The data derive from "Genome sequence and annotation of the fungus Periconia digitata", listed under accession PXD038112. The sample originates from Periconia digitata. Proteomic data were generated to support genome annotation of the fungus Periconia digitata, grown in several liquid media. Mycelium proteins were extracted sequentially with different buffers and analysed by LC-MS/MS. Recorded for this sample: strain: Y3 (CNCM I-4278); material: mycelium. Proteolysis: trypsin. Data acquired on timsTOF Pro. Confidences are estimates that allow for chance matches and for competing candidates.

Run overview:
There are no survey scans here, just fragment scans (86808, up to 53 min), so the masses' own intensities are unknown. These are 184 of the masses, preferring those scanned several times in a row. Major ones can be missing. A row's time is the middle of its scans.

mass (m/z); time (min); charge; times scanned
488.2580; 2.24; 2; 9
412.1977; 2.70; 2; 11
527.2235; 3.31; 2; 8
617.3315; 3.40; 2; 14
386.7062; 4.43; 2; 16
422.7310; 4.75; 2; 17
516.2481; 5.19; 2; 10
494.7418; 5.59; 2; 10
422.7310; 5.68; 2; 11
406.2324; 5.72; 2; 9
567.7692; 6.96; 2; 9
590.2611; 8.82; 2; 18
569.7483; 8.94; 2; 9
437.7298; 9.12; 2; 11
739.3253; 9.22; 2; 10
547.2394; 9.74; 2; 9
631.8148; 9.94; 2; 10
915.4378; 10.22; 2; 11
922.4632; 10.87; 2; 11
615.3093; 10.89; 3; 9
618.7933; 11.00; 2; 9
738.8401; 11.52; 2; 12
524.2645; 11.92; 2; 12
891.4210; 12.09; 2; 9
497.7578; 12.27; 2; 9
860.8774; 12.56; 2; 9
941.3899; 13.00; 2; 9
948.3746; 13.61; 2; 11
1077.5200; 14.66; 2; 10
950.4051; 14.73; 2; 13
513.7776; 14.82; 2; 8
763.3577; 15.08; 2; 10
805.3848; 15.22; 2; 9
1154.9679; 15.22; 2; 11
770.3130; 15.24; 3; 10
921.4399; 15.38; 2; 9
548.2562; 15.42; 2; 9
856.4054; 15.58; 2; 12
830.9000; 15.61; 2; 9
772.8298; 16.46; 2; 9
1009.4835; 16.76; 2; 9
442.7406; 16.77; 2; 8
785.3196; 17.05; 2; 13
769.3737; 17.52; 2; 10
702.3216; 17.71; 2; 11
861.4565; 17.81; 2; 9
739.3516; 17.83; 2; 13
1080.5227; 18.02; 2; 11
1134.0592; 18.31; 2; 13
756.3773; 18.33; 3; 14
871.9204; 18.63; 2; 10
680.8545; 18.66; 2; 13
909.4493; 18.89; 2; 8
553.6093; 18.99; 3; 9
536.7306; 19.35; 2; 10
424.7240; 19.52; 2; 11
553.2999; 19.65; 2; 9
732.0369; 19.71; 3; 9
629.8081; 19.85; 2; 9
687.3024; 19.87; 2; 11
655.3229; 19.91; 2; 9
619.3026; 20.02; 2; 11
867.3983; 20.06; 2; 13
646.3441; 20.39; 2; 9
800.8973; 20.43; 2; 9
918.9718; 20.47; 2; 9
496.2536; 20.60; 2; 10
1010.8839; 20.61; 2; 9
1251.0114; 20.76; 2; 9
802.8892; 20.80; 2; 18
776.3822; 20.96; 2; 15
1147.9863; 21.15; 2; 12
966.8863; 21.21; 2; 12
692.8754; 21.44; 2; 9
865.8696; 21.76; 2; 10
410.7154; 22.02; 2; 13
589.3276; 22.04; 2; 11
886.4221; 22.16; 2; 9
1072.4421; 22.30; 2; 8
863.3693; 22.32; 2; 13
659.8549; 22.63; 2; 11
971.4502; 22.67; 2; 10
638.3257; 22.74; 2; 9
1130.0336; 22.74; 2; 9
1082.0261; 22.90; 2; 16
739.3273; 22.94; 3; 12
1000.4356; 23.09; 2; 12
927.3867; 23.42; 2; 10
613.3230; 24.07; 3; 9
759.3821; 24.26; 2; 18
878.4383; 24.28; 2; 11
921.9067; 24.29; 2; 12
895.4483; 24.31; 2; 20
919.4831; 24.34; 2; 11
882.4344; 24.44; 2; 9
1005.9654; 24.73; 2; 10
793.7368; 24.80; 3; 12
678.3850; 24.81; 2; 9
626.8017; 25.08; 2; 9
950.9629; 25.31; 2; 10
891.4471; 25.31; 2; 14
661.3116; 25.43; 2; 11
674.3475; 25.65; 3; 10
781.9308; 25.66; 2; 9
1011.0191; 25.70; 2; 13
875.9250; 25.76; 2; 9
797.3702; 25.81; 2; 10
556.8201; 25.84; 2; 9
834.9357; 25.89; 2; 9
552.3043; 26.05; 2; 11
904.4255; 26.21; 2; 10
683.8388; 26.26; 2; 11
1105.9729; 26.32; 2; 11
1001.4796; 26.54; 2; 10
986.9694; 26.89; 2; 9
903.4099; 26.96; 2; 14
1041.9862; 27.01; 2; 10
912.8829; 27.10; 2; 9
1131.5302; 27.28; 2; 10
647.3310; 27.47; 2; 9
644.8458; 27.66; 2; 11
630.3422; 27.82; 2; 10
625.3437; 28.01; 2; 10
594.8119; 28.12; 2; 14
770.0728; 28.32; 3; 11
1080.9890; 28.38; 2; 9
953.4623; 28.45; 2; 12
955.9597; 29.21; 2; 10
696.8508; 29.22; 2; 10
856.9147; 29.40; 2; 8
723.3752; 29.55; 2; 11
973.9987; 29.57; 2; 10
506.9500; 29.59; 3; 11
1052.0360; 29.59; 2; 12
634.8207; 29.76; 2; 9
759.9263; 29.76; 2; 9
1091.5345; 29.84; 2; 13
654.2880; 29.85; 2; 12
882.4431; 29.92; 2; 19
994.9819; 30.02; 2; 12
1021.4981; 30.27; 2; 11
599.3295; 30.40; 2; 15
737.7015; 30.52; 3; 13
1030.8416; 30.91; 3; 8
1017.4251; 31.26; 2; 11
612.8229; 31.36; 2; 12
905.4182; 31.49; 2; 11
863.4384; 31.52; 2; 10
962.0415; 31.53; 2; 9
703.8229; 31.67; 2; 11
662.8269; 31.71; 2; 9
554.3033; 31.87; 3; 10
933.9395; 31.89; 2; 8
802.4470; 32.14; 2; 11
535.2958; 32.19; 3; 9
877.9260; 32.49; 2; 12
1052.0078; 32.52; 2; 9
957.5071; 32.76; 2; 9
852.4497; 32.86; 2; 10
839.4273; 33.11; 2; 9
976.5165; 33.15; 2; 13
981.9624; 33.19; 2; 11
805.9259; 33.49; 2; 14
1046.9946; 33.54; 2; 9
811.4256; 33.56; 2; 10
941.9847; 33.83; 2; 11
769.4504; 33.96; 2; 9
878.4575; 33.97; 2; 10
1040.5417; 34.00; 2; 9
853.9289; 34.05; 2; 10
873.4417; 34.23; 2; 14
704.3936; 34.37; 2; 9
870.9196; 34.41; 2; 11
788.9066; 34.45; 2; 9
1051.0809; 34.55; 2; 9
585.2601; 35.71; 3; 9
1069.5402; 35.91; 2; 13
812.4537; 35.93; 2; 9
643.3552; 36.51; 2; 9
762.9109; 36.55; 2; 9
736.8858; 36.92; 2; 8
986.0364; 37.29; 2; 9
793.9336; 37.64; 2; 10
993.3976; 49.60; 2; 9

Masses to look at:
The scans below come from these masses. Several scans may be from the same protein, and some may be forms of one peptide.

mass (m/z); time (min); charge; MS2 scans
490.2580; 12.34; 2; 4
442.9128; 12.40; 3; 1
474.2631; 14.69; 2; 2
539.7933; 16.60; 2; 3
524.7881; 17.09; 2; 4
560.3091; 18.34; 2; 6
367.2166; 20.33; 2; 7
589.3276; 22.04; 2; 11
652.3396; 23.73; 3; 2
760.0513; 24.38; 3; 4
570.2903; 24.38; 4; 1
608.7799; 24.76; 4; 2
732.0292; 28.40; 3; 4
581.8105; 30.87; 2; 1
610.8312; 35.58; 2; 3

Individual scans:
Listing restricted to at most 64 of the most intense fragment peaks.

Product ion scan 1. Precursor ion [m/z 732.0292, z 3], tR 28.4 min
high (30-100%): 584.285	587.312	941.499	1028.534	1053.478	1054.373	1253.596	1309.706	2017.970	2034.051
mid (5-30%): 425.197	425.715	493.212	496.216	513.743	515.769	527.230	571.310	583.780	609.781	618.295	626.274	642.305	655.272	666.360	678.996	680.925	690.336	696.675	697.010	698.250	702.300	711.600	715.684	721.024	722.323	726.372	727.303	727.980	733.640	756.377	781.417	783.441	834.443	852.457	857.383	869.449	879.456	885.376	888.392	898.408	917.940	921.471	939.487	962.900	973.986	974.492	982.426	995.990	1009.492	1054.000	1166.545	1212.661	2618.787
Best hit: TWHAEPYPAISPTRPELSAA
Reliability: high, 90%
Source protein: NAD(P)-binding protein (PDIGIT_LOCUS2719, A0A9W4XR56)
Interpreted peaks: {"587.312": "y6", "941.499": "y9", "1028.534": "y10", "571.310": "y11++", "1212.661": "y12", "1309.706": "y13", "425.197": "b3", "722.323": "b6", "885.376": "b7", "982.426": "b8", "1053.478": "b9", "1166.545": "b10", "583.780": "b10++", "1253.596": "b11", "973.986": "b17++", "618.295": "b11-H2O++", "726.372": "prec-NH3+++"}

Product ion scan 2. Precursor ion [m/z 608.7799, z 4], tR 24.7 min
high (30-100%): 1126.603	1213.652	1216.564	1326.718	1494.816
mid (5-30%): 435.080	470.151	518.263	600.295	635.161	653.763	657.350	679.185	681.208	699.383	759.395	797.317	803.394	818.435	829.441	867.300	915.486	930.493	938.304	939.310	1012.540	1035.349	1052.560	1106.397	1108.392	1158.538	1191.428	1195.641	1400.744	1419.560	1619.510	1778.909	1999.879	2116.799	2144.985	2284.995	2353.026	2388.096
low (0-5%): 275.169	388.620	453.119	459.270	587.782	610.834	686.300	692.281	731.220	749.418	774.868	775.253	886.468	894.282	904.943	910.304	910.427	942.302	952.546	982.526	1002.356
Best hit: TWHAEPYPAISPTRPELSAAGK + an iron(III) ion in place of three protons (+52.911 Da) (site open)
Reliability: low, 40%
Source protein: NAD(P)-binding protein (PDIGIT_LOCUS2719, A0A9W4XR56), if the peptide is right
Interpreted peaks: {"275.169": "y3", "1126.603": "y11", "1213.652": "y12", "1326.718": "y13", "699.383": "y14++", "1494.816": "y15", "829.441": "y16++", "2144.985": "y20", "938.304": "b7", "1035.349": "b8", "1106.397": "b9", "653.763": "b11++", "1999.879": "b17", "657.350": "y7-H2O", "1012.540": "y10-NH3", "1195.641": "y12-H2O", "910.304": "a7", "1216.564": "prec++"}

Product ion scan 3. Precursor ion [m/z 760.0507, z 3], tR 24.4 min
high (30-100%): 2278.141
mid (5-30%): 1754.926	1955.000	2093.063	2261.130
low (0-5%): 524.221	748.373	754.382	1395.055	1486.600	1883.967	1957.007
Best hit: WHAEPYPAISPTRPELSAAGK
Reliability: low, 60%
Source protein: NAD(P)-binding protein (PDIGIT_LOCUS2719, A0A9W4XR56), if the peptide is right
Interpreted peaks: {"1754.926": "y17", "1883.967": "y18", "1955.000": "y19", "524.221": "b4", "754.382": "prec-NH3+++"}

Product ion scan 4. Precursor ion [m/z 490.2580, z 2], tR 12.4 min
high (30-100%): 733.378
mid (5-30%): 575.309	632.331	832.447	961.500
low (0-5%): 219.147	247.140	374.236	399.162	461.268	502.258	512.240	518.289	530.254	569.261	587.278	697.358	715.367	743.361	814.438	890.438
Best hit: FVTGGGSGIGK
Reliability: very high, 99%
Source protein: NAD(P)-binding protein (PDIGIT_LOCUS2719, A0A9W4XR56)
Interpreted peaks: {"374.236": "y4", "461.268": "y5", "518.289": "y6", "575.309": "y7", "632.331": "y8", "733.378": "y9", "832.447": "y10", "247.140": "b2", "715.367": "y9-H2O", "814.438": "y10-H2O", "219.147": "a2"}

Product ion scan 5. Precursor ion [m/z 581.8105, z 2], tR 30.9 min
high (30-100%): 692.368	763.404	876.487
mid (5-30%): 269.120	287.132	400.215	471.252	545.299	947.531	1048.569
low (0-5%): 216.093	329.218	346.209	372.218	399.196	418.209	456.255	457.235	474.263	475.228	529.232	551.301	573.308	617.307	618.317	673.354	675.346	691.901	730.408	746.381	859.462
Best hit: (carb)-ATAIAFAQAGAK
Reliability: high, 85%
Source protein: NAD(P)-binding protein (PDIGIT_LOCUS2719, A0A9W4XR56)
Interpreted peaks: {"346.209": "y4", "474.263": "y5", "545.299": "y6", "692.368": "y7", "763.404": "y8", "876.487": "y9", "947.531": "y10", "1048.569": "y11", "216.093": "b2", "287.132": "b3", "400.215": "b4", "471.252": "b5", "618.317": "b6", "457.235": "y5-NH3", "675.346": "y7-NH3", "746.381": "y8-NH3", "859.462": "y9-NH3", "269.120": "b3-H2O", "372.218": "a4"}

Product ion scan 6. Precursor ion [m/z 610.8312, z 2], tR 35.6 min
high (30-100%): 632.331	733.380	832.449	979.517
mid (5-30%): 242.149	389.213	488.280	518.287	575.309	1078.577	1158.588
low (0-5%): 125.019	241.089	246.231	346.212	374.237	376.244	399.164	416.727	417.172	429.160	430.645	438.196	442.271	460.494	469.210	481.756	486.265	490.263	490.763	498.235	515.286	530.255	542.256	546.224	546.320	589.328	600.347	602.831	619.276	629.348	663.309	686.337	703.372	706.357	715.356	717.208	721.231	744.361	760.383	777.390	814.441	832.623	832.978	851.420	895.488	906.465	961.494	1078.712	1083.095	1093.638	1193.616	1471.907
Relative to scan 4, this peptide measures about 241.15 Da heavier. Recurring here: scan 4's y4, y6, y7, y8, y9 and y10. Shifted by that mass: scan 4's b2 to 488.280 (b4 here).
Best hit: (carb)-VVFVTGGGSGIGK
Reliability: high, 85%
Source protein: NAD(P)-binding protein (PDIGIT_LOCUS2719, A0A9W4XR56)
Interpreted peaks: {"374.237": "y4", "518.287": "y6", "575.309": "y7", "632.331": "y8", "733.380": "y9", "832.449": "y10", "416.727": "y10++", "979.517": "y11", "490.263": "y11++", "1078.577": "y12", "242.149": "b2", "389.213": "b3", "488.280": "b4", "589.328": "b5", "703.372": "b7", "760.383": "b8", "715.356": "y9-H2O", "814.441": "y10-H2O", "961.494": "y11-H2O", "481.756": "y11-NH3++", "346.212": "internal VFV"}

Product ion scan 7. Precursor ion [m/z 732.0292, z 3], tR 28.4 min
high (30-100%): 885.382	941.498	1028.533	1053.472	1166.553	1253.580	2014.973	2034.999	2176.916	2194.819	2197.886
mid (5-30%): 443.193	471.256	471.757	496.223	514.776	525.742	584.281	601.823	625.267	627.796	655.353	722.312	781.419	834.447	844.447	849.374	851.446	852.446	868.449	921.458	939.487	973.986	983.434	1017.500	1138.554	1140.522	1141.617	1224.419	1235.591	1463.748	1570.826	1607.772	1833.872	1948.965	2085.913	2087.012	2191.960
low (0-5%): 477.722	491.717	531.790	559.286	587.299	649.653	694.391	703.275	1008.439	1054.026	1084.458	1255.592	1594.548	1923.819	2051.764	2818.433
The same precursor as scan 1 and at about the same time. Recurring here: that scan's b7, b9, b10, b11, b17++, y6, y9 and y10.
Best hit: TWHAEPYPAISPTRPELSAA
Reliability: very high, 99%
Source protein: NAD(P)-binding protein (PDIGIT_LOCUS2719, A0A9W4XR56)
Interpreted peaks: {"587.299": "y6", "844.447": "y8", "941.498": "y9", "471.256": "y9++", "1028.533": "y10", "514.776": "y10++", "1141.617": "y11", "655.353": "y13++", "496.223": "b4", "625.267": "b5", "722.312": "b6", "885.382": "b7", "443.193": "b7++", "491.717": "b8++", "1053.472": "b9", "1166.553": "b10", "1253.580": "b11", "1607.772": "b14", "1833.872": "b16", "973.986": "b17++", "1017.500": "b18++", "1235.591": "b11-H2O", "2087.012": "b19-H2O", "1138.554": "a10", "471.757": "y9++ isotope"}

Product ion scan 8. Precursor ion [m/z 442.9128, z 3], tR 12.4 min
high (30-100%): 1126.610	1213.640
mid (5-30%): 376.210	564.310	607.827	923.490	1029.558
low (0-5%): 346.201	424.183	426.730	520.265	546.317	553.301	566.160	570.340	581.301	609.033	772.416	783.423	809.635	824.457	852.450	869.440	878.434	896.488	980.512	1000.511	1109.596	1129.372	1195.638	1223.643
Best hit: ISPTRPELSAAGK
Reliability: moderate, 80%
Source protein: NAD(P)-binding protein (PDIGIT_LOCUS2719, A0A9W4XR56), if the peptide is right
Interpreted peaks: {"346.201": "y4", "546.317": "y6", "772.416": "y8", "1029.558": "y10", "1126.610": "y11", "376.210": "y11+++", "1213.640": "y12", "1195.638": "y12-H2O", "553.301": "b11-H2O++", "581.301": "internal PTRPE"}

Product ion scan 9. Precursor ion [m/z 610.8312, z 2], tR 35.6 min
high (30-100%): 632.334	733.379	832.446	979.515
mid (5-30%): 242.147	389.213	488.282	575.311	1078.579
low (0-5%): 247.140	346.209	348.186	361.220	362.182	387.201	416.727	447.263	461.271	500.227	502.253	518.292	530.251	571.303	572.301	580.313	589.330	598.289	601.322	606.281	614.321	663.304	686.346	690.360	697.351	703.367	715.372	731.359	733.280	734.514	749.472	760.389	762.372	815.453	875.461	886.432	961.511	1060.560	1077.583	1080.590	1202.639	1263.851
The same precursor as scan 6 and at about the same time. The peaks in common include that scan's y6, y7, y8, y9, y10, y10++, y11 and y12.
Best hit: (carb)-VVFVTGGGSGIGK
Reliability: moderate, 80%
Source protein: NAD(P)-binding protein (PDIGIT_LOCUS2719, A0A9W4XR56), if the peptide is right
Interpreted peaks: {"461.271": "y5", "518.292": "y6", "575.311": "y7", "632.334": "y8", "733.379": "y9", "832.446": "y10", "416.727": "y10++", "979.515": "y11", "1078.579": "y12", "242.147": "b2", "389.213": "b3", "488.282": "b4", "589.330": "b5", "703.367": "b7", "760.389": "b8", "614.321": "y8-H2O", "715.372": "y9-H2O", "961.511": "y11-H2O", "1060.560": "y12-H2O", "886.432": "b10-H2O", "361.220": "a3", "247.140": "internal VF", "346.209": "internal VFV"}

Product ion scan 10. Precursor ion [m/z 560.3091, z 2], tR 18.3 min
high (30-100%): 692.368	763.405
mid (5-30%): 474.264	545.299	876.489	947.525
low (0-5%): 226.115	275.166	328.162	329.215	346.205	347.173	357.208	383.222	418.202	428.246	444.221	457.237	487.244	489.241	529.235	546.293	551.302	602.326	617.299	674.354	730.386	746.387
Against scan 5, this peptide measures about 43.00 Da lighter. Shared peaks include scan 5's y4, y5, y6, y7, y8, y9 and y10. Shifted by that mass: scan 5's b4 to 357.208, b5 to 428.246.
Best hit: ATAIAFAQAGAK
Reliability: very high, 99%
Source protein: NAD(P)-binding protein (PDIGIT_LOCUS2719, A0A9W4XR56)
Interpreted peaks: {"275.166": "y3", "346.205": "y4", "474.264": "y5", "545.299": "y6", "692.368": "y7", "763.405": "y8", "876.489": "y9", "947.525": "y10", "357.208": "b4", "428.246": "b5", "457.237": "y5-NH3", "746.387": "y8-NH3", "226.115": "b3-H2O", "329.215": "a4", "551.302": "prec-H2O++", "418.202": "internal AFAQ"}

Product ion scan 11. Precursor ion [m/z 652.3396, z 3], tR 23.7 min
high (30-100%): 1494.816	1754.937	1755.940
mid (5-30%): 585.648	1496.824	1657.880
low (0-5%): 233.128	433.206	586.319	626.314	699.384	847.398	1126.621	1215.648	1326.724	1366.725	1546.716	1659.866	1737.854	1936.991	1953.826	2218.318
Best hit: AEPYPAISPTRPELSAAGK
Reliability: high, 90%
Source protein: NAD(P)-binding protein (PDIGIT_LOCUS2719, A0A9W4XR56)
Interpreted peaks: {"1126.621": "y11", "1326.724": "y13", "699.384": "y14++", "1494.816": "y15", "1657.880": "y16", "1754.937": "y17", "585.648": "y17+++"}

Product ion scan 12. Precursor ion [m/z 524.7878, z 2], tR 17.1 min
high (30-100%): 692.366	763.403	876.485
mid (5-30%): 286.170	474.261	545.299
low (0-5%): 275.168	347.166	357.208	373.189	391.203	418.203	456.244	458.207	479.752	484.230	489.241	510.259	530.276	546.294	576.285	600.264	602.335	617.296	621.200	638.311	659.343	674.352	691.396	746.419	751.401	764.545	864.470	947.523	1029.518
Compared with scan 10, the neutral mass is about 71.04 Da lighter. Shared peaks include that scan's y3, y5, y6, y7, y8, y9 and y10. Moved by the same mass: scan 10's b4 to 286.170 (b3 here), b5 to 357.208 (b4 here).
Best hit: TAIAFAQAGAK
Reliability: very high, 99%
Source protein: NAD(P)-binding protein (PDIGIT_LOCUS2719, A0A9W4XR56)
Interpreted peaks: {"275.168": "y3", "474.261": "y5", "545.299": "y6", "692.366": "y7", "763.403": "y8", "876.485": "y9", "947.523": "y10", "286.170": "b3", "357.208": "b4", "347.166": "internal FAQ", "418.203": "internal AFAQ"}

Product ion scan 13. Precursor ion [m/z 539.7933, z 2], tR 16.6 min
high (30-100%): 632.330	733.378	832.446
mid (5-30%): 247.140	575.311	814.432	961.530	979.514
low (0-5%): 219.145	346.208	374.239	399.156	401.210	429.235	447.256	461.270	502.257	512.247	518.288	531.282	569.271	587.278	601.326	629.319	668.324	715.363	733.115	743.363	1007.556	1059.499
Compared with scan 4, this peptide measures about 99.07 Da heavier. The peaks in common include that scan's y4, y5, y6, y7, y8, y9 and y10. Shifted by that mass: scan 4's b2 to 346.208 (b3 here).
Best hit: VFVTGGGSGIGK
Reliability: very high, 99%
Source protein: NAD(P)-binding protein (PDIGIT_LOCUS2719, A0A9W4XR56)
Interpreted peaks: {"374.239": "y4", "461.270": "y5", "518.288": "y6", "575.311": "y7", "632.330": "y8", "733.378": "y9", "832.446": "y10", "979.514": "y11", "247.140": "b2", "346.208": "b3", "447.256": "b4", "715.363": "y9-H2O", "814.432": "y10-H2O", "219.145": "a2", "531.282": "prec-NH3++"}

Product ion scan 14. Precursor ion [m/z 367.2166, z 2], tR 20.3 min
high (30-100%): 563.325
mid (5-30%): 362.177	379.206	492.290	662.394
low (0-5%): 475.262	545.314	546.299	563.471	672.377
Best hit: AVAIFGR
Reliability: very high, 99%
Source protein: NAD(P)-binding protein (PDIGIT_LOCUS2719, A0A9W4XR56)
Interpreted peaks: {"379.206": "y3", "492.290": "y4", "563.325": "y5", "662.394": "y6", "362.177": "y3-NH3", "475.262": "y4-NH3", "546.299": "y5-NH3"}

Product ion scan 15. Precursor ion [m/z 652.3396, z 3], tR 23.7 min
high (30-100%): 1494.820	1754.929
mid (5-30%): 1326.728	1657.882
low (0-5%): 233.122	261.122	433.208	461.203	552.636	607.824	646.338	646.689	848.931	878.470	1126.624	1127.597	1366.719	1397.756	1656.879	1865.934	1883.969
Same precursor as scan 11 and at about the same time. The peaks in common include scan 11's y11, y13, y15, y16 and y17.
Best hit: AEPYPAISPTRPELSAAGK
Reliability: high, 90%
Source protein: NAD(P)-binding protein (PDIGIT_LOCUS2719, A0A9W4XR56)
Interpreted peaks: {"1126.624": "y11", "1326.728": "y13", "1397.756": "y14", "1494.820": "y15", "1657.882": "y16", "1754.929": "y17", "1883.969": "y18", "461.203": "b4", "433.208": "a4", "646.338": "prec-H2O+++", "261.122": "internal PY"}

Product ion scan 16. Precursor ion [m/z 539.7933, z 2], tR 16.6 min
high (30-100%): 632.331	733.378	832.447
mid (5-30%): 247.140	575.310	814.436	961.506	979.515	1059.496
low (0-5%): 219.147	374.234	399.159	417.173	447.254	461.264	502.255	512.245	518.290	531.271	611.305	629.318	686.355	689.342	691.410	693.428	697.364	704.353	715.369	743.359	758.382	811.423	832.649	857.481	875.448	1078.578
Same precursor as scan 13 and at about the same time. Recurring here: that scan's y4, y5, y6, y7, y8, y9, y10 and y11.
Best hit: VFVTGGGSGIGK
Reliability: very high, 99%
Source protein: NAD(P)-binding protein (PDIGIT_LOCUS2719, A0A9W4XR56)
Interpreted peaks: {"374.234": "y4", "461.264": "y5", "518.290": "y6", "575.310": "y7", "632.331": "y8", "733.378": "y9", "832.447": "y10", "979.515": "y11", "247.140": "b2", "447.254": "b4", "875.448": "b10", "715.369": "y9-H2O", "814.436": "y10-H2O", "961.506": "y11-H2O", "219.147": "a2", "1078.578": "prec"}

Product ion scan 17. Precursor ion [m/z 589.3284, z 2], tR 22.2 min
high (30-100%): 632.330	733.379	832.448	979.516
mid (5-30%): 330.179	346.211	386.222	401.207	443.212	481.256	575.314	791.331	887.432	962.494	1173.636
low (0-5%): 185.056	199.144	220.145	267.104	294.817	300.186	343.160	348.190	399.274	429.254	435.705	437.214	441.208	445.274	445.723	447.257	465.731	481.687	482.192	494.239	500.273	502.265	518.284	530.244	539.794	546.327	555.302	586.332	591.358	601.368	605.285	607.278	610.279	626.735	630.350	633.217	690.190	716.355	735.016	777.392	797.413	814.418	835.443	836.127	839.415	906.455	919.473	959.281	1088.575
Compared with scan 6, this peptide measures about 43.01 Da lighter. Recurring here: that scan's y6, y7, y8, y9, y10 and y11. Moved by the same mass: scan 6's b2 to 199.144, b3 to 346.211, b4 to 445.274, b5 to 546.327.
Best hit: VVFVTGGGSGIGK
Reliability: very high, 99%
Source protein: NAD(P)-binding protein (PDIGIT_LOCUS2719, A0A9W4XR56)
Interpreted peaks: {"518.284": "y6", "575.314": "y7", "632.330": "y8", "733.379": "y9", "832.448": "y10", "979.516": "y11", "539.794": "y12++", "199.144": "b2", "346.211": "b3", "445.274": "b4", "546.327": "b5", "300.186": "y3-NH3", "500.273": "y6-H2O", "716.355": "y9-NH3", "962.494": "y11-NH3", "481.256": "y11-H2O++", "330.179": "internal FVT-H2O", "348.190": "internal FVT", "447.257": "internal VFVT"}

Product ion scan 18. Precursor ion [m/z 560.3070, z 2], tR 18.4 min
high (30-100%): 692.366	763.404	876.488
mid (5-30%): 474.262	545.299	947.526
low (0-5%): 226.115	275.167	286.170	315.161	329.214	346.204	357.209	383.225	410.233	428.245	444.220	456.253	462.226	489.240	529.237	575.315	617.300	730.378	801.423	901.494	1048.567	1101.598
Same precursor as scan 10 and at about the same time. Shared peaks include scan 10's y3, y4, y5, y6, y7, y8, y9 and y10.
Best hit: ATAIAFAQAGAK
Reliability: very high, 99%
Source protein: NAD(P)-binding protein (PDIGIT_LOCUS2719, A0A9W4XR56)
Interpreted peaks: {"275.167": "y3", "346.204": "y4", "474.262": "y5", "545.299": "y6", "692.366": "y7", "763.404": "y8", "876.488": "y9", "947.526": "y10", "1048.567": "y11", "357.209": "b4", "428.245": "b5", "575.315": "b6", "226.115": "b3-H2O", "410.233": "b5-H2O", "329.214": "a4"}

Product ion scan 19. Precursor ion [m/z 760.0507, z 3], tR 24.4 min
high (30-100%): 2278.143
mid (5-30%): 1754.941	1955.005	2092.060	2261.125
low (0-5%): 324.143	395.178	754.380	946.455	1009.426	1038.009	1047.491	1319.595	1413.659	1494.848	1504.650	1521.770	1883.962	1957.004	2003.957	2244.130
Best hit: WHAEPYPAISPTRPELSAAGK
Reliability: high, 90%
Source protein: NAD(P)-binding protein (PDIGIT_LOCUS2719, A0A9W4XR56)
Interpreted peaks: {"1754.941": "y17", "1883.962": "y18", "1955.005": "y19", "2092.060": "y20", "324.143": "b2", "395.178": "b3", "2003.957": "b18", "1038.009": "b19++", "1047.491": "b9-H2O", "754.380": "prec-NH3+++", "2278.143": "prec"}

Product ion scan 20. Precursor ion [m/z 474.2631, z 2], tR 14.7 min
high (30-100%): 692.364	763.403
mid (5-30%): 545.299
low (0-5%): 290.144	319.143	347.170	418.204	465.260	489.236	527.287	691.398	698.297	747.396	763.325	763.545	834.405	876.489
Against scan 12, the neutral mass is about 101.05 Da lighter. Shared peaks include that scan's y6, y7, y8 and y9.
Best hit: AIAFAQAGAK
Reliability: high, 85%
Source protein: NAD(P)-binding protein (PDIGIT_LOCUS2719, A0A9W4XR56)
Interpreted peaks: {"545.299": "y6", "692.364": "y7", "763.403": "y8", "876.489": "y9", "465.260": "prec-H2O++", "347.170": "internal FAQ"}

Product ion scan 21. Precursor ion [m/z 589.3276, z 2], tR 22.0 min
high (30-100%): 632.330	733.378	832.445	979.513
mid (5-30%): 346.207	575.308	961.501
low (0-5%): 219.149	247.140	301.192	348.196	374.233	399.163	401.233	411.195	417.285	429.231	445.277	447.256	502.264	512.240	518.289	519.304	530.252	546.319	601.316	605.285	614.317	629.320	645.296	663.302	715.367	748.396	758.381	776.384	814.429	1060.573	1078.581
Same precursor as scan 17 and at about the same time. Recurring here: that scan's b4, b5, y6, y7, y8, y9, y10 and y11.
Best hit: VVFVTGGGSGIGK
Reliability: very high, 99%
Source protein: NAD(P)-binding protein (PDIGIT_LOCUS2719, A0A9W4XR56)
Interpreted peaks: {"374.233": "y4", "518.289": "y6", "575.308": "y7", "632.330": "y8", "733.378": "y9", "832.445": "y10", "979.513": "y11", "1078.581": "y12", "346.207": "b3", "445.277": "b4", "546.319": "b5", "614.317": "y8-H2O", "715.367": "y9-H2O", "814.429": "y10-H2O", "961.501": "y11-H2O", "1060.573": "y12-H2O", "417.285": "a4", "219.149": "internal VF-CO", "247.140": "internal VF", "447.256": "internal VFVT"}

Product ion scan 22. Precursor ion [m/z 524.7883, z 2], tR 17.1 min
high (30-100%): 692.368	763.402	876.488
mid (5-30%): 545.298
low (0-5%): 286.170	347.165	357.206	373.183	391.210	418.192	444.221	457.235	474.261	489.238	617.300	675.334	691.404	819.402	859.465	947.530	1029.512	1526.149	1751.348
The same precursor as scan 12 and at about the same time. Shared peaks include that scan's b3, b4, y5, y6, y7, y8, y9 and y10.
Best hit: TAIAFAQAGAK
Reliability: very high, 99%
Source protein: NAD(P)-binding protein (PDIGIT_LOCUS2719, A0A9W4XR56)
Interpreted peaks: {"474.261": "y5", "545.298": "y6", "692.368": "y7", "763.402": "y8", "876.488": "y9", "947.530": "y10", "286.170": "b3", "357.206": "b4", "457.235": "y5-NH3", "675.334": "y7-NH3", "859.465": "y9-NH3"}

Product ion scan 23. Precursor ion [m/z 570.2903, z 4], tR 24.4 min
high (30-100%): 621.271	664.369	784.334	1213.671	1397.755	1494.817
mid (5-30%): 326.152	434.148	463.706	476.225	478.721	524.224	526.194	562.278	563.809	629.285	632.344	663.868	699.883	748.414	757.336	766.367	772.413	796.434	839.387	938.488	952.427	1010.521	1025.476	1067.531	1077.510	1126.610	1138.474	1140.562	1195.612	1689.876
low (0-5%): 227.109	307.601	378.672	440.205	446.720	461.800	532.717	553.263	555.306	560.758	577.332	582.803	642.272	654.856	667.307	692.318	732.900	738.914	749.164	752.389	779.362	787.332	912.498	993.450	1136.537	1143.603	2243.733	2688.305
Against scan 15, the neutral mass is about 323.14 Da heavier. Recurring here: that scan's y11, y14 and y15. Moved by the same mass: scan 15's b4 to 784.334 (b6 here).
Best hit: WHAEPYPAISPTRPELSAAGK
Reliability: high, 90%
Source protein: NAD(P)-binding protein (PDIGIT_LOCUS2719, A0A9W4XR56)
Interpreted peaks: {"772.413": "y8", "1126.610": "y11", "563.809": "y11++", "663.868": "y13++", "1397.755": "y14", "1494.817": "y15", "524.224": "b4", "621.271": "b5", "784.334": "b6", "952.427": "b8", "654.856": "y13-H2O++", "738.914": "y15-H2O++", "664.369": "y13++ isotope"}

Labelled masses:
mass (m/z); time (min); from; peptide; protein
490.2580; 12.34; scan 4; FVTGGGSGIGK; NAD(P)-binding protein (A0A9W4XR56)
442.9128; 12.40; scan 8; ISPTRPELSAAGK (uncertain); NAD(P)-binding protein (A0A9W4XR56), if the peptide is right
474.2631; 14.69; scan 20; AIAFAQAGAK; NAD(P)-binding protein (A0A9W4XR56)
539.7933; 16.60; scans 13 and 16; VFVTGGGSGIGK; NAD(P)-binding protein (A0A9W4XR56)
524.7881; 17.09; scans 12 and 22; TAIAFAQAGAK; NAD(P)-binding protein (A0A9W4XR56)
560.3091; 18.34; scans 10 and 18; ATAIAFAQAGAK; NAD(P)-binding protein (A0A9W4XR56)
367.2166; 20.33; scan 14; AVAIFGR; NAD(P)-binding protein (A0A9W4XR56)
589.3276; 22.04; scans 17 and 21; VVFVTGGGSGIGK; NAD(P)-binding protein (A0A9W4XR56)
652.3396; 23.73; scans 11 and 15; AEPYPAISPTRPELSAAGK; NAD(P)-binding protein (A0A9W4XR56)
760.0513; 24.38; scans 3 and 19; WHAEPYPAISPTRPELSAAGK; NAD(P)-binding protein (A0A9W4XR56)
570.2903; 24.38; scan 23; WHAEPYPAISPTRPELSAAGK; NAD(P)-binding protein (A0A9W4XR56)
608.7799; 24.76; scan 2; TWHAEPYPAISPTRPELSAAGK plus an iron(III) ion in place of three protons (+52.911 Da), site not determined (only a guess); NAD(P)-binding protein (A0A9W4XR56), if the peptide is right
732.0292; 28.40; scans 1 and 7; TWHAEPYPAISPTRPELSAA; NAD(P)-binding protein (A0A9W4XR56)
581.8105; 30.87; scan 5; (carb)-ATAIAFAQAGAK; NAD(P)-binding protein (A0A9W4XR56)
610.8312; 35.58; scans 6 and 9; (carb)-VVFVTGGGSGIGK; NAD(P)-binding protein (A0A9W4XR56)

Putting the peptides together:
- Scans 1, 4, 5, 6, 7, 10, 11, 12, 13, 14, 15, 16, 17, 18, 19, 20, 21, 22 and 23: 10 peptides of NAD(P)-binding protein (PDIGIT_LOCUS2719, A0A9W4XR56). These scans cover residues 20-73 of its 295 residues. Scans 2, 3, 8 and 9 may belong here too.